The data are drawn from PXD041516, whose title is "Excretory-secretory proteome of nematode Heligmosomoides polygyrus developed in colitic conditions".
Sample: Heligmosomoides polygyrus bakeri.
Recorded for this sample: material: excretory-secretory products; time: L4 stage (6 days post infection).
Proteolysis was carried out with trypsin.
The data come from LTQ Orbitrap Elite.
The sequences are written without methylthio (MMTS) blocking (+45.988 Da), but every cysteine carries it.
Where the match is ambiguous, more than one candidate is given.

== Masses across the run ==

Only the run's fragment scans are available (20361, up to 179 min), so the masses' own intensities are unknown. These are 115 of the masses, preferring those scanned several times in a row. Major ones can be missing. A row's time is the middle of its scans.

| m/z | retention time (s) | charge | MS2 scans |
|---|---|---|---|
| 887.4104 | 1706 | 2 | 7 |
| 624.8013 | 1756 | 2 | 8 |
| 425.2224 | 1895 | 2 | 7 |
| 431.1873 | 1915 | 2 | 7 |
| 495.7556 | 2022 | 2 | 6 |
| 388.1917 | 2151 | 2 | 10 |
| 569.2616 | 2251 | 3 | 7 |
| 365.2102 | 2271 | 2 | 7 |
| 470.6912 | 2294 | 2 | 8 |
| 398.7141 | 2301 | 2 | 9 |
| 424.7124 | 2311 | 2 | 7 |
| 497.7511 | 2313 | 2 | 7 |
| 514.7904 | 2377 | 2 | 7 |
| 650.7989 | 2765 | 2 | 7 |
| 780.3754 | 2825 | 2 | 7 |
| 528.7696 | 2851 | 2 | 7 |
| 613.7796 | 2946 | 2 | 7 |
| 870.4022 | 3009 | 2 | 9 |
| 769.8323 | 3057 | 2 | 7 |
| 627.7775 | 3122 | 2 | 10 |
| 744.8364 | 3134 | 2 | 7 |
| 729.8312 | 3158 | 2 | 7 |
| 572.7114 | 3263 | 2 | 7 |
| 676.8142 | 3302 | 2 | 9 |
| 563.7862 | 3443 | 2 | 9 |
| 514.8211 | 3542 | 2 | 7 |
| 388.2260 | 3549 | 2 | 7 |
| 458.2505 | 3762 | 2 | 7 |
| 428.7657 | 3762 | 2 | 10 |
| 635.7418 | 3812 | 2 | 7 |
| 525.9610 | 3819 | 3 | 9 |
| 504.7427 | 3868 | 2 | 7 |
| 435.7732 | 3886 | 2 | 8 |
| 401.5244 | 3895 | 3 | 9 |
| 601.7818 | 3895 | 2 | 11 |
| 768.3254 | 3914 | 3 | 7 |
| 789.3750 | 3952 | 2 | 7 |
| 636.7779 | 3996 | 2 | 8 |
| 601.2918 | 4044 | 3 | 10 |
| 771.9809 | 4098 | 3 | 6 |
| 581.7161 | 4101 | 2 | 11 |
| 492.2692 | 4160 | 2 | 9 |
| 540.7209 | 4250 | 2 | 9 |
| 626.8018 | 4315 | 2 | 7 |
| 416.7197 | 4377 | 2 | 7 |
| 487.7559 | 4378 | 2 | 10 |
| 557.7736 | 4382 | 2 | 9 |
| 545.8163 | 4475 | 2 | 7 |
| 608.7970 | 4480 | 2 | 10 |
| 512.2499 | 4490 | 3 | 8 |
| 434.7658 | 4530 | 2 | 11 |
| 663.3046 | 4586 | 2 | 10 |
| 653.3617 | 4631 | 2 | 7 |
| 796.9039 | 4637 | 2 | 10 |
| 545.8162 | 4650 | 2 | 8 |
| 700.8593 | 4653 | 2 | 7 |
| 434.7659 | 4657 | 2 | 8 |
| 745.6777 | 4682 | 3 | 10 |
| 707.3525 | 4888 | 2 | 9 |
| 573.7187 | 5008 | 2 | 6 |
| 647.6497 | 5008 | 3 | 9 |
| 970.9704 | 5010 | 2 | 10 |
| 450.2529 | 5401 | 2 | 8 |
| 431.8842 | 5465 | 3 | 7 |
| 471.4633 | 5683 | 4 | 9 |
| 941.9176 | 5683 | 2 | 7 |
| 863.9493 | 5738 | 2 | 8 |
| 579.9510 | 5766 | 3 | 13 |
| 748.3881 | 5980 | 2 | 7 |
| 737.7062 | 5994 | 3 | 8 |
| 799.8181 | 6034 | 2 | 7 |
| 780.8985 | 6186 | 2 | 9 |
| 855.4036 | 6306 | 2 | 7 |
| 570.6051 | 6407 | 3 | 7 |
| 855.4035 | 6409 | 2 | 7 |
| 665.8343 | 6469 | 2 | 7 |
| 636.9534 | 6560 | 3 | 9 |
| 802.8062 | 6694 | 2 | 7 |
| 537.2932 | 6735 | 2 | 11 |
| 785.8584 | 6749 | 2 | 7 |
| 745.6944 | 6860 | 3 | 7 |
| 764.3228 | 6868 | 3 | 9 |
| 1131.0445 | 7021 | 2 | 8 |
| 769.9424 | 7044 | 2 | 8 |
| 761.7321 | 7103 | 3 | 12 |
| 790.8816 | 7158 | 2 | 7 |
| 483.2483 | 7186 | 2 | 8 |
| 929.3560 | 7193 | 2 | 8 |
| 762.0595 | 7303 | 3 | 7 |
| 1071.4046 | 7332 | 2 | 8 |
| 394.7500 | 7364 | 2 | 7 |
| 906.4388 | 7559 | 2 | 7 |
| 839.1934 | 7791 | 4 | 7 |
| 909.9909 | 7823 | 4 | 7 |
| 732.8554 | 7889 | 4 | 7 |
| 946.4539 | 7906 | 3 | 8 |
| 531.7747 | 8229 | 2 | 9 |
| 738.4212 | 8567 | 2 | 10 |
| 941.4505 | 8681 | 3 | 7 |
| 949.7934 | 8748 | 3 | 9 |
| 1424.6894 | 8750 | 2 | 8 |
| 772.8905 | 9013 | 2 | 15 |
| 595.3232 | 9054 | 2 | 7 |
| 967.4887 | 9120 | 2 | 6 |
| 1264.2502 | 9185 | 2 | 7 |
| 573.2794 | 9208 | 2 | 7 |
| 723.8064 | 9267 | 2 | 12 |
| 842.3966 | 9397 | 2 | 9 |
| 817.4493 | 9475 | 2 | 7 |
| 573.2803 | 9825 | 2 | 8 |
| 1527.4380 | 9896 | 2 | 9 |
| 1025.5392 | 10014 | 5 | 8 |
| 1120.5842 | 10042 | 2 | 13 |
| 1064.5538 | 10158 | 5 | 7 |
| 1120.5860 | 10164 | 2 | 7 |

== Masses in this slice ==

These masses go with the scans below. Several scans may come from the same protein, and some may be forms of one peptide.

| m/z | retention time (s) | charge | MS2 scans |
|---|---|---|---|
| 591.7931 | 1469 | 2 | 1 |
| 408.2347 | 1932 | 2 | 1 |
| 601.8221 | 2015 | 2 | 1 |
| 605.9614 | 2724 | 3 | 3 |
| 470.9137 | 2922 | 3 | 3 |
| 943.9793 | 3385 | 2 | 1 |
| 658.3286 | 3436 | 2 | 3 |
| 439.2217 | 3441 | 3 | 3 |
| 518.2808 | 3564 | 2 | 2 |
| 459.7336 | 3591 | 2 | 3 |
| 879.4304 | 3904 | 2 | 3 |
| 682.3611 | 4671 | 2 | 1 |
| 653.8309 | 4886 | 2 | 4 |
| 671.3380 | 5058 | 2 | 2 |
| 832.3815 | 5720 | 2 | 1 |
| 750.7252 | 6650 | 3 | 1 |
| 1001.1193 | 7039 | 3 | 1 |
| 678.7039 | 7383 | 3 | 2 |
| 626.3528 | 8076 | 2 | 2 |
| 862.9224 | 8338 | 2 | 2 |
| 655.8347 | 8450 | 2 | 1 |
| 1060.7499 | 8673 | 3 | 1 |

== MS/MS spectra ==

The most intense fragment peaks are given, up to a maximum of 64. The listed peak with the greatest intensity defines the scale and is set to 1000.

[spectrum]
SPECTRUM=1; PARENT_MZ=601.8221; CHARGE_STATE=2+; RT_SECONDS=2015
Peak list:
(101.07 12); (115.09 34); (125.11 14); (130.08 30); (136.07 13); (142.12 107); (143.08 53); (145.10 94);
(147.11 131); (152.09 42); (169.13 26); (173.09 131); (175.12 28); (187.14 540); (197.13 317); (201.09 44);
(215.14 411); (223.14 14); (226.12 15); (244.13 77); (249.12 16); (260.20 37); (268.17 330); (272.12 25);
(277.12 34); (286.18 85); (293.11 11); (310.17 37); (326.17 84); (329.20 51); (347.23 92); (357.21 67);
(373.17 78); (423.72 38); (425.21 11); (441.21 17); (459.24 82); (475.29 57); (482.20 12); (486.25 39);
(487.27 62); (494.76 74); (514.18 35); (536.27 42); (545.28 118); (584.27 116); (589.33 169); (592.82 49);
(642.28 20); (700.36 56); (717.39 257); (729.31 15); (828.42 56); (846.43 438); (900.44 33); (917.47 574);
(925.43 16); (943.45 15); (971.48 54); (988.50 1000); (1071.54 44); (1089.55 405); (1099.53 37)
Sequence: ITAAEQNQSIK
Posterior probability: 99%
Source protein: Moesin/ezrin/radixin homolog 1 (HPBE_LOCUS8514, A0A3P7YWN7)
Matched peaks: 147.11 [y1]; 260.20 [y2]; 347.23 [y3]; 475.29 [y4]; 589.33 [y5]; 717.39 [y6]; 846.43 [y7]; 423.72 [y7^2]; 917.47 [y8]; 459.24 [y8^2]; 988.50 [y9]; 494.76 [y9^2]; 1089.55 [y10]; 545.28 [y10^2]; 215.14 [b2]; 286.18 [b3]; 486.25 [b5]; 943.45 [b9]; 700.36 [y6-NH3]; 828.42 [y7-H2O]; 900.44 [y8-NH3]; 971.48 [y9-NH3]; 1071.54 [y10-H2O]; 536.27 [y10-H2O^2]; 197.13 [b2-H2O]; 268.17 [b3-H2O]; 925.43 [b9-H2O]; 187.14 [a2]; 592.82 [precursor-H2O^2]; 145.10 [TA-CO internal]; 173.09 [TA internal]; 226.12 [TAA-H2O internal]; 244.13 [TAA internal]; 272.12 [AAE internal]; 373.17 [TAAE internal]; 101.07 [imm Q]

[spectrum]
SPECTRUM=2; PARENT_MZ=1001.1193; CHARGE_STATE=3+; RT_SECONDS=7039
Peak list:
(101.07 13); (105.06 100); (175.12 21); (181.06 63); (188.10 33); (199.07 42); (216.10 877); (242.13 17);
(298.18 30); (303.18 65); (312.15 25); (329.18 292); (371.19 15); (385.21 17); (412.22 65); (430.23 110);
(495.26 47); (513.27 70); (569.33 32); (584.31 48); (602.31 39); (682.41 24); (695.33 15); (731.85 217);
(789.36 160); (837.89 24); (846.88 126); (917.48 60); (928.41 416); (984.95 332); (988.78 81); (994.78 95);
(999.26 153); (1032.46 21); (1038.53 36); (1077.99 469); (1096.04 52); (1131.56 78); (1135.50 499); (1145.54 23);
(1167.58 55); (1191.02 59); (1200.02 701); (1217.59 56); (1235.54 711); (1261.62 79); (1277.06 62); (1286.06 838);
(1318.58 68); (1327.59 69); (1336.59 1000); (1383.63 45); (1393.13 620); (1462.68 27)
Sequence: SQLTTAEDWLYDDGEEAERPVYEQR via the M+1 peak
Posterior probability: 99%
Source protein: Heat shock 70 kDa protein 14 (A0A8L8KS98)
Matched peaks: 175.12 [y1]; 303.18 [y2]; 1462.68 [y12]; 731.85 [y12^2]; 789.36 [y13^2]; 846.88 [y14^2]; 928.41 [y15^2]; 984.95 [y16^2]; 1077.99 [y17^2]; 1135.50 [y18^2]; 1200.02 [y19^2]; 1235.54 [y20^2]; 1286.06 [y21^2]; 1336.59 [y22^2]; 1393.13 [y23^2]; 216.10 [b2]; 329.18 [b3]; 430.23 [b4]; 602.31 [b6]; 1032.46 [b9]; 1145.54 [b10]; 1191.02 [y19-H2O^2]; 1277.06 [y21-H2O^2]; 1327.59 [y22-H2O^2]; 199.07 [b2-NH3]; 312.15 [b3-NH3]; 412.22 [b4-H2O]; 513.27 [b5-H2O]; 584.31 [b6-H2O]; 188.10 [a2]; 994.78 [precursor-H2O^3]; 101.07 [imm Q]

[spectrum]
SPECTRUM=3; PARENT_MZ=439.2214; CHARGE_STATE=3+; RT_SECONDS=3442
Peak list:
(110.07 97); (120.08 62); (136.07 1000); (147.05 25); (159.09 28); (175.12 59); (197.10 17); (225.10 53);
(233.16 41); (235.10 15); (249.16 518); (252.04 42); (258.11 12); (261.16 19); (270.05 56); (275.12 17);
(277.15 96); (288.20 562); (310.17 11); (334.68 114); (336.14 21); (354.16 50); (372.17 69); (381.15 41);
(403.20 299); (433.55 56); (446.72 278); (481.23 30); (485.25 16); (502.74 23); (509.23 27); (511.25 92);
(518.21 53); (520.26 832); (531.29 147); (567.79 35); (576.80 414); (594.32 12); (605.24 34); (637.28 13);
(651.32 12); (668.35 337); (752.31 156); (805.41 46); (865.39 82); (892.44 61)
Sequence: YLFSHHQDLR
Posterior probability: 99%
Source protein: GLOBIN domain-containing protein (HPBE_LOCUS22110, A0A183GHQ6)
Matched peaks: 175.12 [y1]; 288.20 [y2]; 531.29 [y4]; 668.35 [y5]; 334.68 [y5^2]; 805.41 [y6]; 403.20 [y6^2]; 892.44 [y7]; 446.72 [y7^2]; 520.26 [y8^2]; 576.80 [y9^2]; 277.15 [b2]; 511.25 [b4]; 651.32 [y5-NH3]; 567.79 [y9-H2O^2]; 249.16 [a2]; 433.55 [precursor-NH3^3]; 197.10 [SH-CO internal]; 225.10 [SH internal]; 233.16 [LF-CO internal]; 261.16 [LF internal]; 275.12 [HH internal]; 354.16 [FSH-H2O internal]; 372.17 [FSH internal]; 381.15 [HQD internal]; 485.25 [LFSH internal]; 509.23 [FSHH internal]; 518.21 [HHQD internal]; 110.07 [imm H]; 120.08 [imm F]; 136.07 [imm Y]

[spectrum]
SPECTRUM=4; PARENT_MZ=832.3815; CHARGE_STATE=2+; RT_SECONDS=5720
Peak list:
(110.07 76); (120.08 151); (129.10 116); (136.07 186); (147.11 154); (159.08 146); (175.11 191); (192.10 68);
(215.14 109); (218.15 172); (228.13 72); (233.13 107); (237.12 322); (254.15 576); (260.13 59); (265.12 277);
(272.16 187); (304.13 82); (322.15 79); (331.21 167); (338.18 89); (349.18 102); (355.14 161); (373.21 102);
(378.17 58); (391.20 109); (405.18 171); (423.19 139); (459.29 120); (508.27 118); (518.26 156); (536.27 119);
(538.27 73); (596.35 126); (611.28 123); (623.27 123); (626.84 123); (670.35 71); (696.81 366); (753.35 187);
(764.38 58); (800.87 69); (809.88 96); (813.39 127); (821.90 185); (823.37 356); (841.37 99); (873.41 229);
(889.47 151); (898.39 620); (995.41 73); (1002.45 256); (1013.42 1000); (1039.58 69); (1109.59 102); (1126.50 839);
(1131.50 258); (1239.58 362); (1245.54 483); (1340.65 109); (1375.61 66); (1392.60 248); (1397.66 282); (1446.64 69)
Sequence: GTLFNEECQHQLAK
Posterior probability: 99%
Source protein: GLOBIN domain-containing protein (HPBE_LOCUS22110, A0A183GHQ6)
Matched peaks: 147.11 [y1]; 218.15 [y2]; 459.29 [y4]; 596.35 [y5]; 873.41 [y7]; 1002.45 [y8]; 1131.50 [y9]; 1245.54 [y10]; 623.27 [y10^2]; 1392.60 [y11]; 696.81 [y11^2]; 753.35 [y12^2]; 272.16 [b3]; 129.10 [y1-H2O]; 254.15 [b3-H2O]; 823.37 [precursor-H2O^2]; 110.07 [imm H]; 120.08 [imm F]

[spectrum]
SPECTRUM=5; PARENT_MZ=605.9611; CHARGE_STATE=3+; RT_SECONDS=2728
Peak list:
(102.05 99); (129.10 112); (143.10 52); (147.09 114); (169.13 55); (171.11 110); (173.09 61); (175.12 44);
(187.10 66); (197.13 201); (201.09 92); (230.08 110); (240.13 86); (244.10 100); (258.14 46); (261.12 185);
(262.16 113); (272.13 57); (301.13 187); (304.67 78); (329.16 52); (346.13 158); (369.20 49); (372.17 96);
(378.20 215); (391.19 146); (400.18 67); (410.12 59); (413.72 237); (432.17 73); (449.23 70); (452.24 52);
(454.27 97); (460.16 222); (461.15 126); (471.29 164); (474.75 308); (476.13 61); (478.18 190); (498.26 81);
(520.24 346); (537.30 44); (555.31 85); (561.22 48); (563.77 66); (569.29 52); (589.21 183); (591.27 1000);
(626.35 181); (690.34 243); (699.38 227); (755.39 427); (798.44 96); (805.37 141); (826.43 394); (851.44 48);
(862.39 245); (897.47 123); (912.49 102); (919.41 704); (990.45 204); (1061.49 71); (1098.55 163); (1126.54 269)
Sequence: KEPVTAEAAGGDVAEESR
Posterior probability: 99%
Source protein: Prothymosin alpha-like (HPBE_LOCUS20788, A0A183GEM2)
Matched peaks: 175.12 [y1]; 391.19 [y3]; 520.24 [y4]; 591.27 [y5]; 690.34 [y6]; 805.37 [y7]; 862.39 [y8]; 919.41 [y9]; 990.45 [y10]; 1061.49 [y11]; 258.14 [b2]; 454.27 [b4]; 555.31 [b5]; 626.35 [b6]; 755.39 [b7]; 378.20 [b7^2]; 826.43 [b8]; 413.72 [b8^2]; 897.47 [b9]; 449.23 [b9^2]; 1126.54 [b12]; 563.77 [b12^2]; 240.13 [b2-H2O]; 537.30 [b5-H2O]; 304.67 [b6-H2O^2]; 369.20 [b7-H2O^2]; 197.13 [PV internal]; 230.08 [GGD internal]; 346.13 [EES internal]; 498.26 [PVTAE internal]; 569.29 [PVTAEA internal]; 102.05 [imm E]

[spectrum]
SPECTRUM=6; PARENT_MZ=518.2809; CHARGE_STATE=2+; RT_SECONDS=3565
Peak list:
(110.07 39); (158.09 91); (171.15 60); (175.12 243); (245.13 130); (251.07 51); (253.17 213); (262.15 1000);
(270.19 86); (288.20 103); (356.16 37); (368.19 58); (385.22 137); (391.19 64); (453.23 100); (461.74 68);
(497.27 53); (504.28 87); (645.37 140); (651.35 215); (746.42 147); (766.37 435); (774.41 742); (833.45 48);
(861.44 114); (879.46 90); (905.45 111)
Sequence: LRDFIESR
Posterior probability: 99%
Source protein: Sulfhydryl oxidase (HPBE_LOCUS15787, A0A183G339)
Matched peaks: 175.12 [y1]; 262.15 [y2]; 391.19 [y3]; 504.28 [y4]; 651.35 [y5]; 766.37 [y6]; 461.74 [y7^2]; 270.19 [b2]; 385.22 [b3]; 645.37 [b5]; 774.41 [b6]; 861.44 [b7]; 158.09 [y1-NH3]; 245.13 [y2-NH3]; 905.45 [y7-NH3]; 453.23 [y7-NH3^2]; 253.17 [b2-NH3]; 368.19 [b3-NH3]; 746.42 [a6]; 833.45 [a7]

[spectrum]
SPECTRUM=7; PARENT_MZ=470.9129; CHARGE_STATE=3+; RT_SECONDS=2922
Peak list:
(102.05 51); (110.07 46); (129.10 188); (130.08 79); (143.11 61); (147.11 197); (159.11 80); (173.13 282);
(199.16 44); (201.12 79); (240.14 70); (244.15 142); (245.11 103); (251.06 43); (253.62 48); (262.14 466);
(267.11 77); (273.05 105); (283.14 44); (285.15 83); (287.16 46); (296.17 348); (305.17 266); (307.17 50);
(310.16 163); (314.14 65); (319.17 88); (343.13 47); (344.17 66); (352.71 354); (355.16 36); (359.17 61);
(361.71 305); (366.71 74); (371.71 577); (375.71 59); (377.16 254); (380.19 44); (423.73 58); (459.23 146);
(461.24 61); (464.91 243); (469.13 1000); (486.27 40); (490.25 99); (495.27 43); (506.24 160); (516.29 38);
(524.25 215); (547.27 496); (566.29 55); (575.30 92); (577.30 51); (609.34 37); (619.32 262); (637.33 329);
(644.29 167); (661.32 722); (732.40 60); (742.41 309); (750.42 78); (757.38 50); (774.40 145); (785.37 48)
Sequence: EKHEIINGLDDK
Posterior probability: 99%
Source protein: DUF148 domain-containing protein (A0A183F1W0)
Matched peaks: 147.11 [y1]; 262.14 [y2]; 377.16 [y3]; 490.25 [y4]; 547.27 [y5]; 661.32 [y6]; 774.40 [y7]; 577.30 [y10^2]; 524.25 [b4]; 637.33 [b5]; 319.17 [b5^2]; 750.42 [b6]; 375.71 [b6^2]; 461.24 [b8^2]; 575.30 [b10^2]; 130.08 [y1-NH3]; 644.29 [y6-NH3]; 757.38 [y7-NH3]; 240.14 [b2-H2O]; 506.24 [b4-H2O]; 253.62 [b4-H2O^2]; 619.32 [b5-H2O]; 310.16 [b5-H2O^2]; 732.40 [b6-H2O]; 366.71 [b6-H2O^2]; 423.73 [b7-H2O^2]; 566.29 [b10-H2O^2]; 102.05 [a1]; 609.34 [a5]; 464.91 [precursor-H2O^3]; 380.19 [HEI internal]; 110.07 [imm H]

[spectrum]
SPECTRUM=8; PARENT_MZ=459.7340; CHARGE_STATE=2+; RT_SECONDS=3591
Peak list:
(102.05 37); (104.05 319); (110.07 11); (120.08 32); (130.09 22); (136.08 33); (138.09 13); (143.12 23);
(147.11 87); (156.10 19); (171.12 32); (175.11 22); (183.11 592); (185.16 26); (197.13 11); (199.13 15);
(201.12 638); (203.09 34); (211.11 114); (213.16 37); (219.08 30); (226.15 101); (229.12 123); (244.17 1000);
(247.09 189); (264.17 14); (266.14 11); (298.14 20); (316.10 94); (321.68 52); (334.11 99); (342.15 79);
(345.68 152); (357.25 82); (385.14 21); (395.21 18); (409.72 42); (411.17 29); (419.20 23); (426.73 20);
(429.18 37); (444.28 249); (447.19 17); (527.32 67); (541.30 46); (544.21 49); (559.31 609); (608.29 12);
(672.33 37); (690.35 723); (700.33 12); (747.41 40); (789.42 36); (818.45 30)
Sequence: EVMDSLPK
Posterior probability: 99%
Source protein: DUF148 domain-containing protein (A0A183F1W0)
Matched peaks: 147.11 [y1]; 244.17 [y2]; 357.25 [y3]; 444.28 [y4]; 559.31 [y5]; 690.35 [y6]; 345.68 [y6^2]; 789.42 [y7]; 395.21 [y7^2]; 229.12 [b2]; 130.09 [y1-NH3]; 226.15 [y2-H2O]; 541.30 [y5-H2O]; 211.11 [b2-H2O]; 342.15 [b3-H2O]; 544.21 [b5-H2O]; 102.05 [a1]; 201.12 [a2]; 334.11 [MDS internal]; 104.05 [imm M]

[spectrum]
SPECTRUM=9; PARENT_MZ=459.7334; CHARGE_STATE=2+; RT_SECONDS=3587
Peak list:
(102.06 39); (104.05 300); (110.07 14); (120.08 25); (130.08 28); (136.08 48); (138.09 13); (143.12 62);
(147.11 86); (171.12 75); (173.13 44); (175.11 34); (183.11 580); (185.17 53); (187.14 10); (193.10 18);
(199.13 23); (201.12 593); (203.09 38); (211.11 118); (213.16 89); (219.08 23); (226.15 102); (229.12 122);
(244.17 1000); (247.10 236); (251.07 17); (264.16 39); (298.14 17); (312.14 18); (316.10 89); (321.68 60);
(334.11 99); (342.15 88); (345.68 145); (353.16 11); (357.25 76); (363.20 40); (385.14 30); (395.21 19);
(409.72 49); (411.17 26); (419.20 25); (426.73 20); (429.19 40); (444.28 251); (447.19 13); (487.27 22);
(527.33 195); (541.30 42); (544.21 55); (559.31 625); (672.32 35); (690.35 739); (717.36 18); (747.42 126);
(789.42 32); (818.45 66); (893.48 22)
Same precursor as scan 8 and at about the same time. Shared peaks include that scan's y2, y3, y4, y5, y6, y6^2, y7 and y7^2.
Sequence: EVMDSLPK
Posterior probability: 99%
Source protein: DUF148 domain-containing protein (A0A183F1W0)
Matched peaks: 147.11 [y1]; 244.17 [y2]; 357.25 [y3]; 444.28 [y4]; 559.31 [y5]; 690.35 [y6]; 345.68 [y6^2]; 789.42 [y7]; 395.21 [y7^2]; 229.12 [b2]; 226.15 [y2-H2O]; 541.30 [y5-H2O]; 211.11 [b2-H2O]; 342.15 [b3-H2O]; 544.21 [b5-H2O]; 102.06 [a1]; 201.12 [a2]; 334.11 [MDS internal]; 104.05 [imm M]

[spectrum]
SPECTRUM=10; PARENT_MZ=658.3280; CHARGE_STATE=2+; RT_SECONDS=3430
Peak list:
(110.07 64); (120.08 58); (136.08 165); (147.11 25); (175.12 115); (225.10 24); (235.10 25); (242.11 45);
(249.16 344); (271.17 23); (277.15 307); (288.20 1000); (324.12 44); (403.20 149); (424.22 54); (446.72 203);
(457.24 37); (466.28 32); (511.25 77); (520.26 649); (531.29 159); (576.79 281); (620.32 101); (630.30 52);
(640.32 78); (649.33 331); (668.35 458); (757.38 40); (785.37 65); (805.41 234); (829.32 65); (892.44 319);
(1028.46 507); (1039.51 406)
Same neutral mass as scan 3, in a different charge state and at about the same time. Recurring here: scan 3's y4, y5, y6, y6^2, y7, y7^2, y8^2 and y9^2.
Sequence: YLFSHHQDLR
Posterior probability: 99%
Source protein: GLOBIN domain-containing protein (HPBE_LOCUS22110, A0A183GHQ6)
Matched peaks: 175.12 [y1]; 288.20 [y2]; 531.29 [y4]; 668.35 [y5]; 805.41 [y6]; 403.20 [y6^2]; 892.44 [y7]; 446.72 [y7^2]; 1039.51 [y8]; 520.26 [y8^2]; 576.79 [y9^2]; 277.15 [b2]; 424.22 [b3]; 511.25 [b4]; 785.37 [b6]; 1028.46 [b8]; 271.17 [y2-NH3]; 630.30 [b5-H2O]; 249.16 [a2]; 757.38 [a6]; 649.33 [precursor-H2O^2]; 225.10 [SH internal]; 110.07 [imm H]; 120.08 [imm F]; 136.08 [imm Y]

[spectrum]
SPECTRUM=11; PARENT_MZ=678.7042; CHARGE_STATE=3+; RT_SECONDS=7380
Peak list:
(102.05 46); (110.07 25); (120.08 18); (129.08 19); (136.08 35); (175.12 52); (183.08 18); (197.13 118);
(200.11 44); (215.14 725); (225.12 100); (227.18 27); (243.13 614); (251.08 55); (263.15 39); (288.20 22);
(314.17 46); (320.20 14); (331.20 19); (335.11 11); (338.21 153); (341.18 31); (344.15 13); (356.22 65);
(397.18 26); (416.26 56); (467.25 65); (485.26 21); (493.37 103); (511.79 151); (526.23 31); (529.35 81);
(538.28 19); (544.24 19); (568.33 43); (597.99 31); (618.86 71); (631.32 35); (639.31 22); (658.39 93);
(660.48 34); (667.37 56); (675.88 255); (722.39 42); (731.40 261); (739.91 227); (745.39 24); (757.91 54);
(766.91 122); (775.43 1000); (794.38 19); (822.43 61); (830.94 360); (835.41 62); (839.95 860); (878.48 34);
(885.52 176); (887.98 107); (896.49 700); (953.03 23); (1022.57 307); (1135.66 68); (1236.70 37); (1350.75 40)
Sequence: ELLEAQNTIHNLEIQLR
Posterior probability: 99%
Source protein: Moesin/ezrin/radixin homolog 1 (HPBE_LOCUS8514, A0A3P7YWN7)
Matched peaks: 175.12 [y1]; 288.20 [y2]; 416.26 [y3]; 529.35 [y4]; 658.39 [y5]; 885.52 [y7]; 1022.57 [y8]; 511.79 [y8^2]; 1135.66 [y9]; 568.33 [y9^2]; 1236.70 [y10]; 618.86 [y10^2]; 1350.75 [y11]; 675.88 [y11^2]; 739.91 [y12^2]; 775.43 [y13^2]; 839.95 [y14^2]; 896.49 [y15^2]; 597.99 [y15^3]; 953.03 [y16^2]; 243.13 [b2]; 356.22 [b3]; 485.26 [b4]; 667.37 [y11-NH3^2]; 731.40 [y12-NH3^2]; 766.91 [y13-NH3^2]; 830.94 [y14-H2O^2]; 887.98 [y15-NH3^2]; 225.12 [b2-H2O]; 338.21 [b3-H2O]; 467.25 [b4-H2O]; 538.28 [b5-H2O]; 102.05 [a1]; 215.14 [a2]; 227.18 [LL internal]; 344.15 [QNT internal]; 110.07 [imm H]

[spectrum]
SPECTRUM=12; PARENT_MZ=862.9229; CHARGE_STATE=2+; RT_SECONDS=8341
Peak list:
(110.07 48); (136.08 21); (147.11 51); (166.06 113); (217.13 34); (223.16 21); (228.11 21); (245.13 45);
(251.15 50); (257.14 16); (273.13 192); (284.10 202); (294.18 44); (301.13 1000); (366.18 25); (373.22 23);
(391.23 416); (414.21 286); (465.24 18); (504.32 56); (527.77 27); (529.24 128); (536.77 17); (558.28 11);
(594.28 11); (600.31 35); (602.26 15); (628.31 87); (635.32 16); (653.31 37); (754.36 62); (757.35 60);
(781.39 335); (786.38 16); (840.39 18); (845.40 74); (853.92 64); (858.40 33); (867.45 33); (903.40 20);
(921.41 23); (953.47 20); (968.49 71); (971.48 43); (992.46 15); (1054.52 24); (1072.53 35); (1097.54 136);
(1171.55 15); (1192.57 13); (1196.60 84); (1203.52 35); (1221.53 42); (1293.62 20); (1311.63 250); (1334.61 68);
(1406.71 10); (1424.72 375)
Sequence: YHLDVETLTCLPFK
Posterior probability: 99%
Source protein: BPTI/Kunitz inhibitor domain-containing protein (HPBE_LOCUS10356, A0A183FRB2)
Matched peaks: 147.11 [y1]; 294.18 [y2]; 391.23 [y3]; 504.32 [y4]; 653.31 [y5]; 754.36 [y6]; 867.45 [y7]; 968.49 [y8]; 1097.54 [y9]; 1196.60 [y10]; 1311.63 [y11]; 1424.72 [y12]; 781.39 [y13^2]; 301.13 [b2]; 414.21 [b3]; 529.24 [b4]; 628.31 [b5]; 757.35 [b6]; 858.40 [b7]; 971.48 [b8]; 1072.53 [b9]; 536.77 [b9^2]; 1221.53 [b10]; 1334.61 [b11]; 373.22 [y3-H2O]; 1293.62 [y11-H2O]; 1406.71 [y12-H2O]; 840.39 [b7-H2O]; 953.47 [b8-H2O]; 1054.52 [b9-H2O]; 527.77 [b9-H2O^2]; 1203.52 [b10-H2O]; 273.13 [a2]; 600.31 [a5]; 853.92 [precursor-H2O^2]; 217.13 [PF-CO internal]; 245.13 [PF internal]; 366.18 [HLD internal]; 110.07 [imm H]; 136.08 [imm Y]

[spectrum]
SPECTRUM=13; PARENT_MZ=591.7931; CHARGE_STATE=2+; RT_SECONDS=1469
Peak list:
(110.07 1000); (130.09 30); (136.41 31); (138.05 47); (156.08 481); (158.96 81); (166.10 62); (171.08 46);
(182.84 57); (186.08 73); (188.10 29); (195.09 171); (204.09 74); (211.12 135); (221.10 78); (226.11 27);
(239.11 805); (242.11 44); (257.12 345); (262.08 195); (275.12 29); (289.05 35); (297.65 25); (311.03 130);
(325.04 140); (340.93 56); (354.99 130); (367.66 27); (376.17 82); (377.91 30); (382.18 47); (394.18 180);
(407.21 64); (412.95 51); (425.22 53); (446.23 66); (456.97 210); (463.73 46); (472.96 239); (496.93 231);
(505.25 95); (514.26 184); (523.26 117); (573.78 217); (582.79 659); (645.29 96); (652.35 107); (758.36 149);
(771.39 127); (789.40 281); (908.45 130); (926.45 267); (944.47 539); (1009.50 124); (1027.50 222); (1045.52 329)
Sequence: HTSVINHHTH
Posterior probability: 99%
Source protein: Moesin/ezrin/radixin homolog 1 (HPBE_LOCUS8514, A0A3P7YWN7)
Matched peaks: 156.08 [y1]; 257.12 [y2]; 394.18 [y3]; 645.29 [y5]; 758.36 [y6]; 944.47 [y8]; 1045.52 [y9]; 523.26 [y9^2]; 239.11 [b2]; 425.22 [b4]; 652.35 [b6]; 789.40 [b7]; 926.45 [b8]; 463.73 [b8^2]; 1027.50 [b9]; 514.26 [b9^2]; 376.17 [y3-H2O]; 221.10 [b2-H2O]; 407.21 [b4-H2O]; 771.39 [b7-H2O]; 908.45 [b8-H2O]; 1009.50 [b9-H2O]; 505.25 [b9-H2O^2]; 211.12 [a2]; 582.79 [precursor-H2O^2]; 110.07 [imm H]

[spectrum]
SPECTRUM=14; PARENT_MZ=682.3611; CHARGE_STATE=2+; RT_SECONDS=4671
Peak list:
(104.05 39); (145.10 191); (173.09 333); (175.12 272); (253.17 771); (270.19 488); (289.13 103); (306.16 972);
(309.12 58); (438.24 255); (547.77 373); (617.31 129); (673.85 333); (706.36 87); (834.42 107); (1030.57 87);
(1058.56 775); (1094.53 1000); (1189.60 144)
Sequence: LRPYQSLAEMR
Posterior probability: 99%
Source protein: Sulfhydryl oxidase (HPBE_LOCUS15787, A0A183G339)
Matched peaks: 175.12 [y1]; 306.16 [y2]; 706.36 [y6]; 834.42 [y7]; 1094.53 [y9]; 547.77 [y9^2]; 270.19 [b2]; 1058.56 [b9]; 1189.60 [b10]; 289.13 [y2-NH3]; 617.31 [y10-NH3^2]; 253.17 [b2-NH3]; 1030.57 [a9]; 673.85 [precursor-NH3^2]; 104.05 [imm M]

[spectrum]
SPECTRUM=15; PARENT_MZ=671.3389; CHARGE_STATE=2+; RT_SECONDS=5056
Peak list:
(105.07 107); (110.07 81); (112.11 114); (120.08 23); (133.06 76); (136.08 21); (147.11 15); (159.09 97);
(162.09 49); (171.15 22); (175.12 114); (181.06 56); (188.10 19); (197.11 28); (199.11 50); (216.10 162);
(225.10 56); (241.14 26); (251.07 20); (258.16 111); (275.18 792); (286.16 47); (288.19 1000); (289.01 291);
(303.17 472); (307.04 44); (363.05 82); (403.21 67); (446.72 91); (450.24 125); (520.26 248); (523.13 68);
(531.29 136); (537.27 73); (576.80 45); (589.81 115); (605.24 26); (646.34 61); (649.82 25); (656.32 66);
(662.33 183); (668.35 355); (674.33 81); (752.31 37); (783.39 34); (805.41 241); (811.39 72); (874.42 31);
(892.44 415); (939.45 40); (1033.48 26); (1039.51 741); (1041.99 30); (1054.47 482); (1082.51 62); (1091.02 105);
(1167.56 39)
Against scan 3, the neutral mass is about 26.02 Da heavier. Recurring here: that scan's y4, y5, y6, y6^2, y7, y7^2, y8^2 and y9^2. Shifted by that mass: that scan's b2 to 303.17, b4 to 537.27.
Sequence: [+26.0157]-YLFSHHQDLR
Posterior probability: 90%
Source protein: GLOBIN domain-containing protein (HPBE_LOCUS22110, A0A183GHQ6)
Matched peaks: 175.12 [y1]; 531.29 [y4]; 668.35 [y5]; 805.41 [y6]; 403.21 [y6^2]; 892.44 [y7]; 446.72 [y7^2]; 1039.51 [y8]; 520.26 [y8^2]; 576.80 [y9^2]; 303.17 [b2]; 450.24 [b3]; 537.27 [b4]; 674.33 [b5]; 811.39 [b6]; 939.45 [b7]; 1054.47 [b8]; 1167.56 [b9]; 874.42 [y7-H2O]; 656.32 [b5-H2O]; 162.09 [a1]; 275.18 [a2]; 646.34 [a5]; 783.39 [a6]; 662.33 [precursor-H2O^2]; 225.10 [SH internal]; 110.07 [imm H]; 120.08 [imm F]; 136.08 [imm Y]

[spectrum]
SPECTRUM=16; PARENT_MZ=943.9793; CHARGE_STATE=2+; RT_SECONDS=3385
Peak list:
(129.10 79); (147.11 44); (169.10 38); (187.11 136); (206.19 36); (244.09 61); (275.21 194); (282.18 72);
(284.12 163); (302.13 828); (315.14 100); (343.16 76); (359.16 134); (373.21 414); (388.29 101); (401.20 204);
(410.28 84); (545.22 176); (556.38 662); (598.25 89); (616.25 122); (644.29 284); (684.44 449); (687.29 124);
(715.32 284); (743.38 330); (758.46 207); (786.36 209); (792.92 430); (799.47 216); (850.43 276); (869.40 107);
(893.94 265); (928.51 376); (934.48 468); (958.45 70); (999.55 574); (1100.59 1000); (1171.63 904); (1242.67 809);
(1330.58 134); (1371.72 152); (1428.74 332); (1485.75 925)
Sequence: VSDVGGEAATAEDGAPALKK via the M+1 peak
Posterior probability: 99%
Source protein: Prothymosin alpha-like (HPBE_LOCUS20788, A0A183GEM2)
Matched peaks: 147.11 [y1]; 275.21 [y2]; 388.29 [y3]; 556.38 [y5]; 684.44 [y7]; 799.47 [y8]; 928.51 [y9]; 999.55 [y10]; 1100.59 [y11]; 1171.63 [y12]; 1242.67 [y13]; 1371.72 [y14]; 1428.74 [y15]; 1485.75 [y16]; 743.38 [y16^2]; 792.92 [y17^2]; 850.43 [y18^2]; 893.94 [y19^2]; 187.11 [b2]; 302.13 [b3]; 401.20 [b4]; 644.29 [b7]; 715.32 [b8]; 786.36 [b9]; 958.45 [b11]; 1330.58 [b15]; 129.10 [y1-H2O]; 169.10 [b2-H2O]; 284.12 [b3-H2O]; 869.40 [b10-H2O]; 373.21 [a4]; 934.48 [precursor-H2O^2]; 244.09 [GGE internal]; 343.16 [VGGE internal]; 359.16 [SDVG internal]; 410.28 [PALK internal]

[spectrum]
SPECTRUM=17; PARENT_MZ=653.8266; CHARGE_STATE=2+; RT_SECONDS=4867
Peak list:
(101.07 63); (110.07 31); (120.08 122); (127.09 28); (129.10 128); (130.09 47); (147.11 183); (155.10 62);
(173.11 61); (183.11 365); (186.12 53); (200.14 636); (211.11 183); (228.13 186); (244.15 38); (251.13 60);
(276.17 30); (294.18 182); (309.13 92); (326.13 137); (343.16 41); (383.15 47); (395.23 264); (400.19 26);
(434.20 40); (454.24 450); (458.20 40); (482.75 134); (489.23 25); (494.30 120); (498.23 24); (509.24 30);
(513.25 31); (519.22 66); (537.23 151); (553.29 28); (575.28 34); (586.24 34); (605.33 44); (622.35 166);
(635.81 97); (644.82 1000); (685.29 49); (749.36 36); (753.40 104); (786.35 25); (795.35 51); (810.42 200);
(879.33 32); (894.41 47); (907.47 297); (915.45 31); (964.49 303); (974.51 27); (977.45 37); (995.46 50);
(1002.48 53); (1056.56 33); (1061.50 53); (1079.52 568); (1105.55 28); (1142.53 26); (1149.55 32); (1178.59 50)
Sequence: QVDGPGMQVTFK
Posterior probability: 99%
Source protein: SCP domain-containing protein (A0A8L8KMQ6)
Matched peaks: 147.11 [y1]; 294.18 [y2]; 395.23 [y3]; 494.30 [y4]; 622.35 [y5]; 753.40 [y6]; 810.42 [y7]; 907.47 [y8]; 454.24 [y8^2]; 964.49 [y9]; 482.75 [y9^2]; 1079.52 [y10]; 1178.59 [y11]; 228.13 [b2]; 343.16 [b3]; 685.29 [b7]; 130.09 [y1-NH3]; 276.17 [y2-H2O]; 605.33 [y5-NH3]; 1061.50 [y10-H2O]; 211.11 [b2-NH3]; 326.13 [b3-NH3]; 537.23 [b6-NH3]; 795.35 [b8-H2O]; 894.41 [b9-H2O]; 995.46 [b10-H2O]; 1142.53 [b11-H2O]; 101.07 [a1]; 200.14 [a2]; 644.82 [precursor-H2O^2]; 513.25 [PGMQV internal]; 120.08 [imm F]

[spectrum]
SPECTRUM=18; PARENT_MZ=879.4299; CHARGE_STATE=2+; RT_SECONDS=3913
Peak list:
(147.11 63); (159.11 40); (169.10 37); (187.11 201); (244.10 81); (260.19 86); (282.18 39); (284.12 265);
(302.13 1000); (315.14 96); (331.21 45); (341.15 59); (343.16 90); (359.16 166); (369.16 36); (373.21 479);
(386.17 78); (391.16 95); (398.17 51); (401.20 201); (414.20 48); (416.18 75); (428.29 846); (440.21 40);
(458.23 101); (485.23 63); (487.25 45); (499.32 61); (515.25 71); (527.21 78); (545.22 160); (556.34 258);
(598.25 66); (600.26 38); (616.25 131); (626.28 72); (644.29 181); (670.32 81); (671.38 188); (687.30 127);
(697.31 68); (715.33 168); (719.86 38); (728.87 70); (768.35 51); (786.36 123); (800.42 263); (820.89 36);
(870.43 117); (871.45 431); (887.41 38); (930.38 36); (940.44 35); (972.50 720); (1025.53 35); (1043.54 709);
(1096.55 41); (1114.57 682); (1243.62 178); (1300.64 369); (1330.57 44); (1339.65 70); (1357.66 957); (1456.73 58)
Sequence: VSDVGGEAATAEDGAPALK
Posterior probability: 99%
Source protein: Prothymosin alpha-like (HPBE_LOCUS20788, A0A183GEM2)
Matched peaks: 147.11 [y1]; 260.19 [y2]; 428.29 [y4]; 499.32 [y5]; 556.34 [y6]; 671.38 [y7]; 800.42 [y8]; 871.45 [y9]; 972.50 [y10]; 1043.54 [y11]; 1114.57 [y12]; 1243.62 [y13]; 1300.64 [y14]; 1357.66 [y15]; 1456.73 [y16]; 728.87 [y16^2]; 187.11 [b2]; 302.13 [b3]; 401.20 [b4]; 515.25 [b6]; 644.29 [b7]; 715.33 [b8]; 786.36 [b9]; 887.41 [b10]; 1330.57 [b15]; 1025.53 [y11-H2O]; 1339.65 [y15-H2O]; 670.32 [y15-H2O^2]; 719.86 [y16-H2O^2]; 820.89 [y18-H2O^2]; 169.10 [b2-H2O]; 284.12 [b3-H2O]; 440.21 [b5-H2O]; 626.28 [b7-H2O]; 697.31 [b8-H2O]; 768.35 [b9-H2O]; 940.44 [b11-H2O]; 159.11 [a2]; 373.21 [a4]; 487.25 [a6]; 870.43 [precursor-H2O^2]; 282.18 [PAL internal]; 341.15 [DGAP internal]; 343.16 [VGGE internal]; 359.16 [SDVG internal]

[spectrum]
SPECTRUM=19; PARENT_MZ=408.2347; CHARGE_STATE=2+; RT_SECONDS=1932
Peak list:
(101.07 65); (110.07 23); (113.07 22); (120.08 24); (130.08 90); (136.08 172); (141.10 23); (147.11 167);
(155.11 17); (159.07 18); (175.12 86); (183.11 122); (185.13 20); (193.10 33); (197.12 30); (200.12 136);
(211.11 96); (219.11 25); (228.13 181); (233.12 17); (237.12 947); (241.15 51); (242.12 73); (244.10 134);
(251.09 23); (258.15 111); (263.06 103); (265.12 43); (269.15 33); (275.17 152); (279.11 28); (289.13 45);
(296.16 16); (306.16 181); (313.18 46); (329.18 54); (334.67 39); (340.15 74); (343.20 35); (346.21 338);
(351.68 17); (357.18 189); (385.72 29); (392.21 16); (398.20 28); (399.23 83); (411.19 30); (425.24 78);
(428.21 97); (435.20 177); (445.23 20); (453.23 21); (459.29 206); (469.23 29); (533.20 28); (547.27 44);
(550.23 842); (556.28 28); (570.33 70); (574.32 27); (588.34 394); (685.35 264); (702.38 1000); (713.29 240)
Sequence: INELAQK
Posterior probability: 95%
Source protein: DUF148 domain-containing protein (A0A183F1W0)
Matched peaks: 147.11 [y1]; 275.17 [y2]; 346.21 [y3]; 459.29 [y4]; 588.34 [y5]; 702.38 [y6]; 228.13 [b2]; 357.18 [b3]; 258.15 [y2-NH3]; 570.33 [y5-H2O]; 685.35 [y6-NH3]; 211.11 [b2-NH3]; 340.15 [b3-NH3]; 453.23 [b4-NH3]; 329.18 [a3]; 399.23 [precursor-H2O^2]; 313.18 [LAQ internal]; 428.21 [NELA internal]; 101.07 [imm Q]

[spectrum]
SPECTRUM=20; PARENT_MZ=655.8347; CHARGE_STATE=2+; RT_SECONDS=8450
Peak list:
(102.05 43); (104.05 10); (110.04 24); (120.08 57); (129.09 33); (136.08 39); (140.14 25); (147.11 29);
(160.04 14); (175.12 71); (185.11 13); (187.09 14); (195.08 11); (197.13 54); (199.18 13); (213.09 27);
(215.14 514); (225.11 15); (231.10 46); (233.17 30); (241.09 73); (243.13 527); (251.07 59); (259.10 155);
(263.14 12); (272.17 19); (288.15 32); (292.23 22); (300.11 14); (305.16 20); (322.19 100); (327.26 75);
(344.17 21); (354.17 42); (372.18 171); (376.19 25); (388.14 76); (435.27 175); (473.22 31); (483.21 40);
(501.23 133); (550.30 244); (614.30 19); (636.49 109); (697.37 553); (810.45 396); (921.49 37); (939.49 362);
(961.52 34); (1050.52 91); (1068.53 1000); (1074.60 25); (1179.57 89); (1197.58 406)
Sequence: IQ[+0.9840]EELFDIFR
Posterior probability: 99%
Source protein: DUF148 domain-containing protein (A0A183F1W0)
Matched peaks: 175.12 [y1]; 322.19 [y2]; 435.27 [y3]; 550.30 [y4]; 697.37 [y5]; 810.45 [y6]; 939.49 [y7]; 1068.53 [y8]; 1197.58 [y9]; 243.13 [b2]; 372.18 [b3]; 614.30 [b5]; 305.16 [y2-NH3]; 921.49 [y7-H2O]; 1050.52 [y8-H2O]; 1179.57 [y9-H2O]; 354.17 [b3-H2O]; 483.21 [b4-H2O]; 215.14 [a2]; 376.19 [LFD internal]; 102.05 [imm E]; 120.08 [imm F]

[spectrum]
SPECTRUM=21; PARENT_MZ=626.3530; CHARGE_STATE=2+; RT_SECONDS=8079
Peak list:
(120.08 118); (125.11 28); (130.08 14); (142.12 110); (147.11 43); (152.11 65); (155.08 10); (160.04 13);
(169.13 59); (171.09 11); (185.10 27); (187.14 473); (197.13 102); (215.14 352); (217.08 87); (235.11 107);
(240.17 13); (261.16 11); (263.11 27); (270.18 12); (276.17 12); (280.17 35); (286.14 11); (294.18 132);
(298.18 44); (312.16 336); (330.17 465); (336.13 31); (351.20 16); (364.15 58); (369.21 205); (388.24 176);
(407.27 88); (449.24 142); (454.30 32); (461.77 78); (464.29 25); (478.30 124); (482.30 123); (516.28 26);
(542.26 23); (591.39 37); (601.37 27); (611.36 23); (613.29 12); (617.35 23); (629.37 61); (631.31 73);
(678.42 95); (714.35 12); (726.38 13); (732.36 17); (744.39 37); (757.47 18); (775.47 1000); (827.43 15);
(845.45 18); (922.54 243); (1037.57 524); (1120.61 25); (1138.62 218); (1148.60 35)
Sequence: LTDFPSIAIFK
Posterior probability: 99%
Source protein: Sulfhydryl oxidase (HPBE_LOCUS15787, A0A183G339)
Matched peaks: 147.11 [y1]; 294.18 [y2]; 407.27 [y3]; 478.30 [y4]; 591.39 [y5]; 678.42 [y6]; 775.47 [y7]; 388.24 [y7^2]; 922.54 [y8]; 461.77 [y8^2]; 1037.57 [y9]; 1138.62 [y10]; 215.14 [b2]; 330.17 [b3]; 845.45 [b8]; 130.08 [y1-NH3]; 276.17 [y2-H2O]; 757.47 [y7-H2O]; 1120.61 [y10-H2O]; 197.13 [b2-H2O]; 312.16 [b3-H2O]; 827.43 [b8-H2O]; 187.14 [a2]; 617.35 [precursor-H2O^2]; 217.08 [TD internal]; 261.16 [IF internal]; 364.15 [TDF internal]; 369.21 [PSIA internal]; 482.30 [PSIAI internal]; 629.37 [PSIAIF internal]; 120.08 [imm F]

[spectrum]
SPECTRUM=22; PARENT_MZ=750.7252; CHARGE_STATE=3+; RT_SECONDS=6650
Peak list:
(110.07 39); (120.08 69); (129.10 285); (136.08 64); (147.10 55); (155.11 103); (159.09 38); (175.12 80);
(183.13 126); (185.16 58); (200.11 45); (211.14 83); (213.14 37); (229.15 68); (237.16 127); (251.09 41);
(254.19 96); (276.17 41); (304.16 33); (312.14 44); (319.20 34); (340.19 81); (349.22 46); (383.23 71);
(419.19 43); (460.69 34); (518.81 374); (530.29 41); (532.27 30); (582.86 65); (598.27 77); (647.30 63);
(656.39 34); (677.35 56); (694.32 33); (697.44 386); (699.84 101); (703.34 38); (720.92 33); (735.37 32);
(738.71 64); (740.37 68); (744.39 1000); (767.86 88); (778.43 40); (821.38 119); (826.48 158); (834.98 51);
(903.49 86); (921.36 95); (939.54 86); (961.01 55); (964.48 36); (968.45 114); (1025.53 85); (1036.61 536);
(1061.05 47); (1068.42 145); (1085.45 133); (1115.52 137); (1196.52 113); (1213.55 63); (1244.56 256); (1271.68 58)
Sequence: QAEDHLDEFKPLEPLQAIR via the M+1 peak
Posterior probability: 99%
Source protein: Sulfhydryl oxidase (HPBE_LOCUS15787, A0A183G339)
Matched peaks: 175.12 [y1]; 697.44 [y6]; 349.22 [y6^2]; 826.48 [y7]; 1036.61 [y9]; 518.81 [y9^2]; 582.86 [y10^2]; 656.39 [y11^2]; 778.43 [y13^2]; 834.98 [y14^2]; 903.49 [y15^2]; 961.01 [y16^2]; 1025.53 [y17^2]; 1061.05 [y18^2]; 694.32 [b6]; 1085.45 [b9]; 1213.55 [b10]; 921.36 [b8-NH3]; 460.69 [b8-H2O^2]; 1068.42 [b9-NH3]; 1196.52 [b10-NH3]; 598.27 [b10-H2O^2]; 647.30 [b11-NH3^2]; 703.34 [b12-H2O^2]; 767.86 [b13-H2O^2]; 744.39 [precursor-H2O^3]; 276.17 [FK internal]; 340.19 [PLE internal]; 110.07 [imm H]; 120.08 [imm F]

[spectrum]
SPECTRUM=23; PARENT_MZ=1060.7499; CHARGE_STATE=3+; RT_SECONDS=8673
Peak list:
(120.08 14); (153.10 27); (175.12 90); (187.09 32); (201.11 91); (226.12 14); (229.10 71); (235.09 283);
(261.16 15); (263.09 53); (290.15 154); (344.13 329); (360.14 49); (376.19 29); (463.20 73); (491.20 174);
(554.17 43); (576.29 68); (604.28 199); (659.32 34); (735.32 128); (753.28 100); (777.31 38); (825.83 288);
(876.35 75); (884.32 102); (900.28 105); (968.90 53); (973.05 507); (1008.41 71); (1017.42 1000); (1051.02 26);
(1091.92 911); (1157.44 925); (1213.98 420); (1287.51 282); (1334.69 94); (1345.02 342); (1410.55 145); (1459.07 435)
Sequence: CIPMDFLMCPANTPPSTRPDGSSDCDDR via the M+1 peak
Posterior probability: 99%
Source protein: BPTI/Kunitz inhibitor domain-containing protein (HPBE_LOCUS10356, A0A183FRB2)
Matched peaks: 175.12 [y1]; 290.15 [y2]; 554.17 [y4]; 900.28 [y8]; 777.31 [y14^2]; 825.83 [y15^2]; 876.35 [y16^2]; 968.90 [y18^2]; 1017.42 [y19^2]; 1091.92 [y20^2]; 1157.44 [y21^2]; 1213.98 [y22^2]; 1287.51 [y23^2]; 1345.02 [y24^2]; 1410.55 [y25^2]; 1459.07 [y26^2]; 973.05 [y26^3]; 263.09 [b2]; 360.14 [b3]; 753.28 [b6]; 1008.41 [y19-H2O^2]; 235.09 [a2]; 201.11 [PM-CO internal]; 229.10 [PM internal]; 261.16 [FL internal]; 344.13 [PMD internal]; 376.19 [DFL internal]; 491.20 [PMDF internal]; 604.28 [PMDFL internal]; 735.32 [PMDFLM internal]; 120.08 [imm F]

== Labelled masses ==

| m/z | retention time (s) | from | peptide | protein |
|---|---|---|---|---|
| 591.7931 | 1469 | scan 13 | HTSVINHHTH | Moesin/ezrin/radixin homolog 1 (A0A3P7YWN7) |
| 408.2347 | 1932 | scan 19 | INELAQK | DUF148 domain-containing protein (A0A183F1W0) |
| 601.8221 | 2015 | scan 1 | ITAAEQNQSIK | Moesin/ezrin/radixin homolog 1 (A0A3P7YWN7) |
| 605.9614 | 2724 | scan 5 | KEPVTAEAAGGDVAEESR | Prothymosin alpha-like (A0A183GEM2) |
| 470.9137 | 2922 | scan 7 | EKHEIINGLDDK | DUF148 domain-containing protein (A0A183F1W0) |
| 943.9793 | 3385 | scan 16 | VSDVGGEAATAEDGAPALKK via the M+1 peak | Prothymosin alpha-like (A0A183GEM2) |
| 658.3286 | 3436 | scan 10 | YLFSHHQDLR | GLOBIN domain-containing protein (A0A183GHQ6) |
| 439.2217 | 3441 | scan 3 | YLFSHHQDLR | GLOBIN domain-containing protein (A0A183GHQ6) |
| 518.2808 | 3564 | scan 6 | LRDFIESR | Sulfhydryl oxidase (A0A183G339) |
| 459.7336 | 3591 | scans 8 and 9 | EVMDSLPK | DUF148 domain-containing protein (A0A183F1W0) |
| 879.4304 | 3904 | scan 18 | VSDVGGEAATAEDGAPALK | Prothymosin alpha-like (A0A183GEM2) |
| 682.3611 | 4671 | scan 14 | LRPYQSLAEMR | Sulfhydryl oxidase (A0A183G339) |
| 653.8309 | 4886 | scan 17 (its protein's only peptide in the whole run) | QVDGPGMQVTFK | SCP domain-containing protein (A0A8L8KMQ6) (rests on one peptide) |
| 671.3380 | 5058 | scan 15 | [+26.0157]-YLFSHHQDLR | GLOBIN domain-containing protein (A0A183GHQ6) |
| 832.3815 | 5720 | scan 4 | GTLFNEECQHQLAK | GLOBIN domain-containing protein (A0A183GHQ6) |
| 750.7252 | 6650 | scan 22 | QAEDHLDEFKPLEPLQAIR via the M+1 peak | Sulfhydryl oxidase (A0A183G339) |
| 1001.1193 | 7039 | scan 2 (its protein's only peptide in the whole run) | SQLTTAEDWLYDDGEEAERPVYEQR via the M+1 peak | Heat shock 70 kDa protein 14 (A0A8L8KS98) (rests on one peptide) |
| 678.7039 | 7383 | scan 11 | ELLEAQNTIHNLEIQLR | Moesin/ezrin/radixin homolog 1 (A0A3P7YWN7) |
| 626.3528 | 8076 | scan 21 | LTDFPSIAIFK | Sulfhydryl oxidase (A0A183G339) |
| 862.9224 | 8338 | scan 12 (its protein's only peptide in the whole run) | YHLDVETLTCLPFK | BPTI/Kunitz inhibitor domain-containing protein (A0A183FRB2) (rests on one peptide) |
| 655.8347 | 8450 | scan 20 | IQ[+0.9840]EELFDIFR | DUF148 domain-containing protein (A0A183F1W0) |
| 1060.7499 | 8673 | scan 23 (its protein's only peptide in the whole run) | CIPMDFLMCPANTPPSTRPDGSSDCDDR via the M+1 peak | BPTI/Kunitz inhibitor domain-containing protein (A0A183FRB2) (rests on one peptide) |

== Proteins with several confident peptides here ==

- Scans 1, 11 and 13: 3 peptides of Moesin/ezrin/radixin homolog 1 (HPBE_LOCUS8514, A0A3P7YWN7). These scans cover residues 355-371, 451-460 and 537-547 of its 605 residues.
- Scans 3, 4, 10 and 15: 2 peptides of GLOBIN domain-containing protein (HPBE_LOCUS22110, A0A183GHQ6). These scans cover residues 31-40 and 134-147 of its 153 residues.
- Scans 5, 16 and 18: 3 peptides of Prothymosin alpha-like (HPBE_LOCUS20788, A0A183GEM2). These scans cover residues 16-33 and 101-120 of its 160 residues.
- Scans 6, 14, 21 and 22: 4 peptides of Sulfhydryl oxidase (HPBE_LOCUS15787, A0A183G339). These scans cover residues 136-146, 235-245, 378-385 and 448-466 of its 497 residues.
- Scans 7, 8, 9, 19 and 20: 4 peptides of DUF148 domain-containing protein (A0A183F1W0). These scans cover residues 38-45, 90-96 and 138-159 of its 168 residues.
- Scans 12 and 23: 2 peptides of BPTI/Kunitz inhibitor domain-containing protein (HPBE_LOCUS10356, A0A183FRB2). These scans cover residues 14-27 and 48-75 of its 154 residues.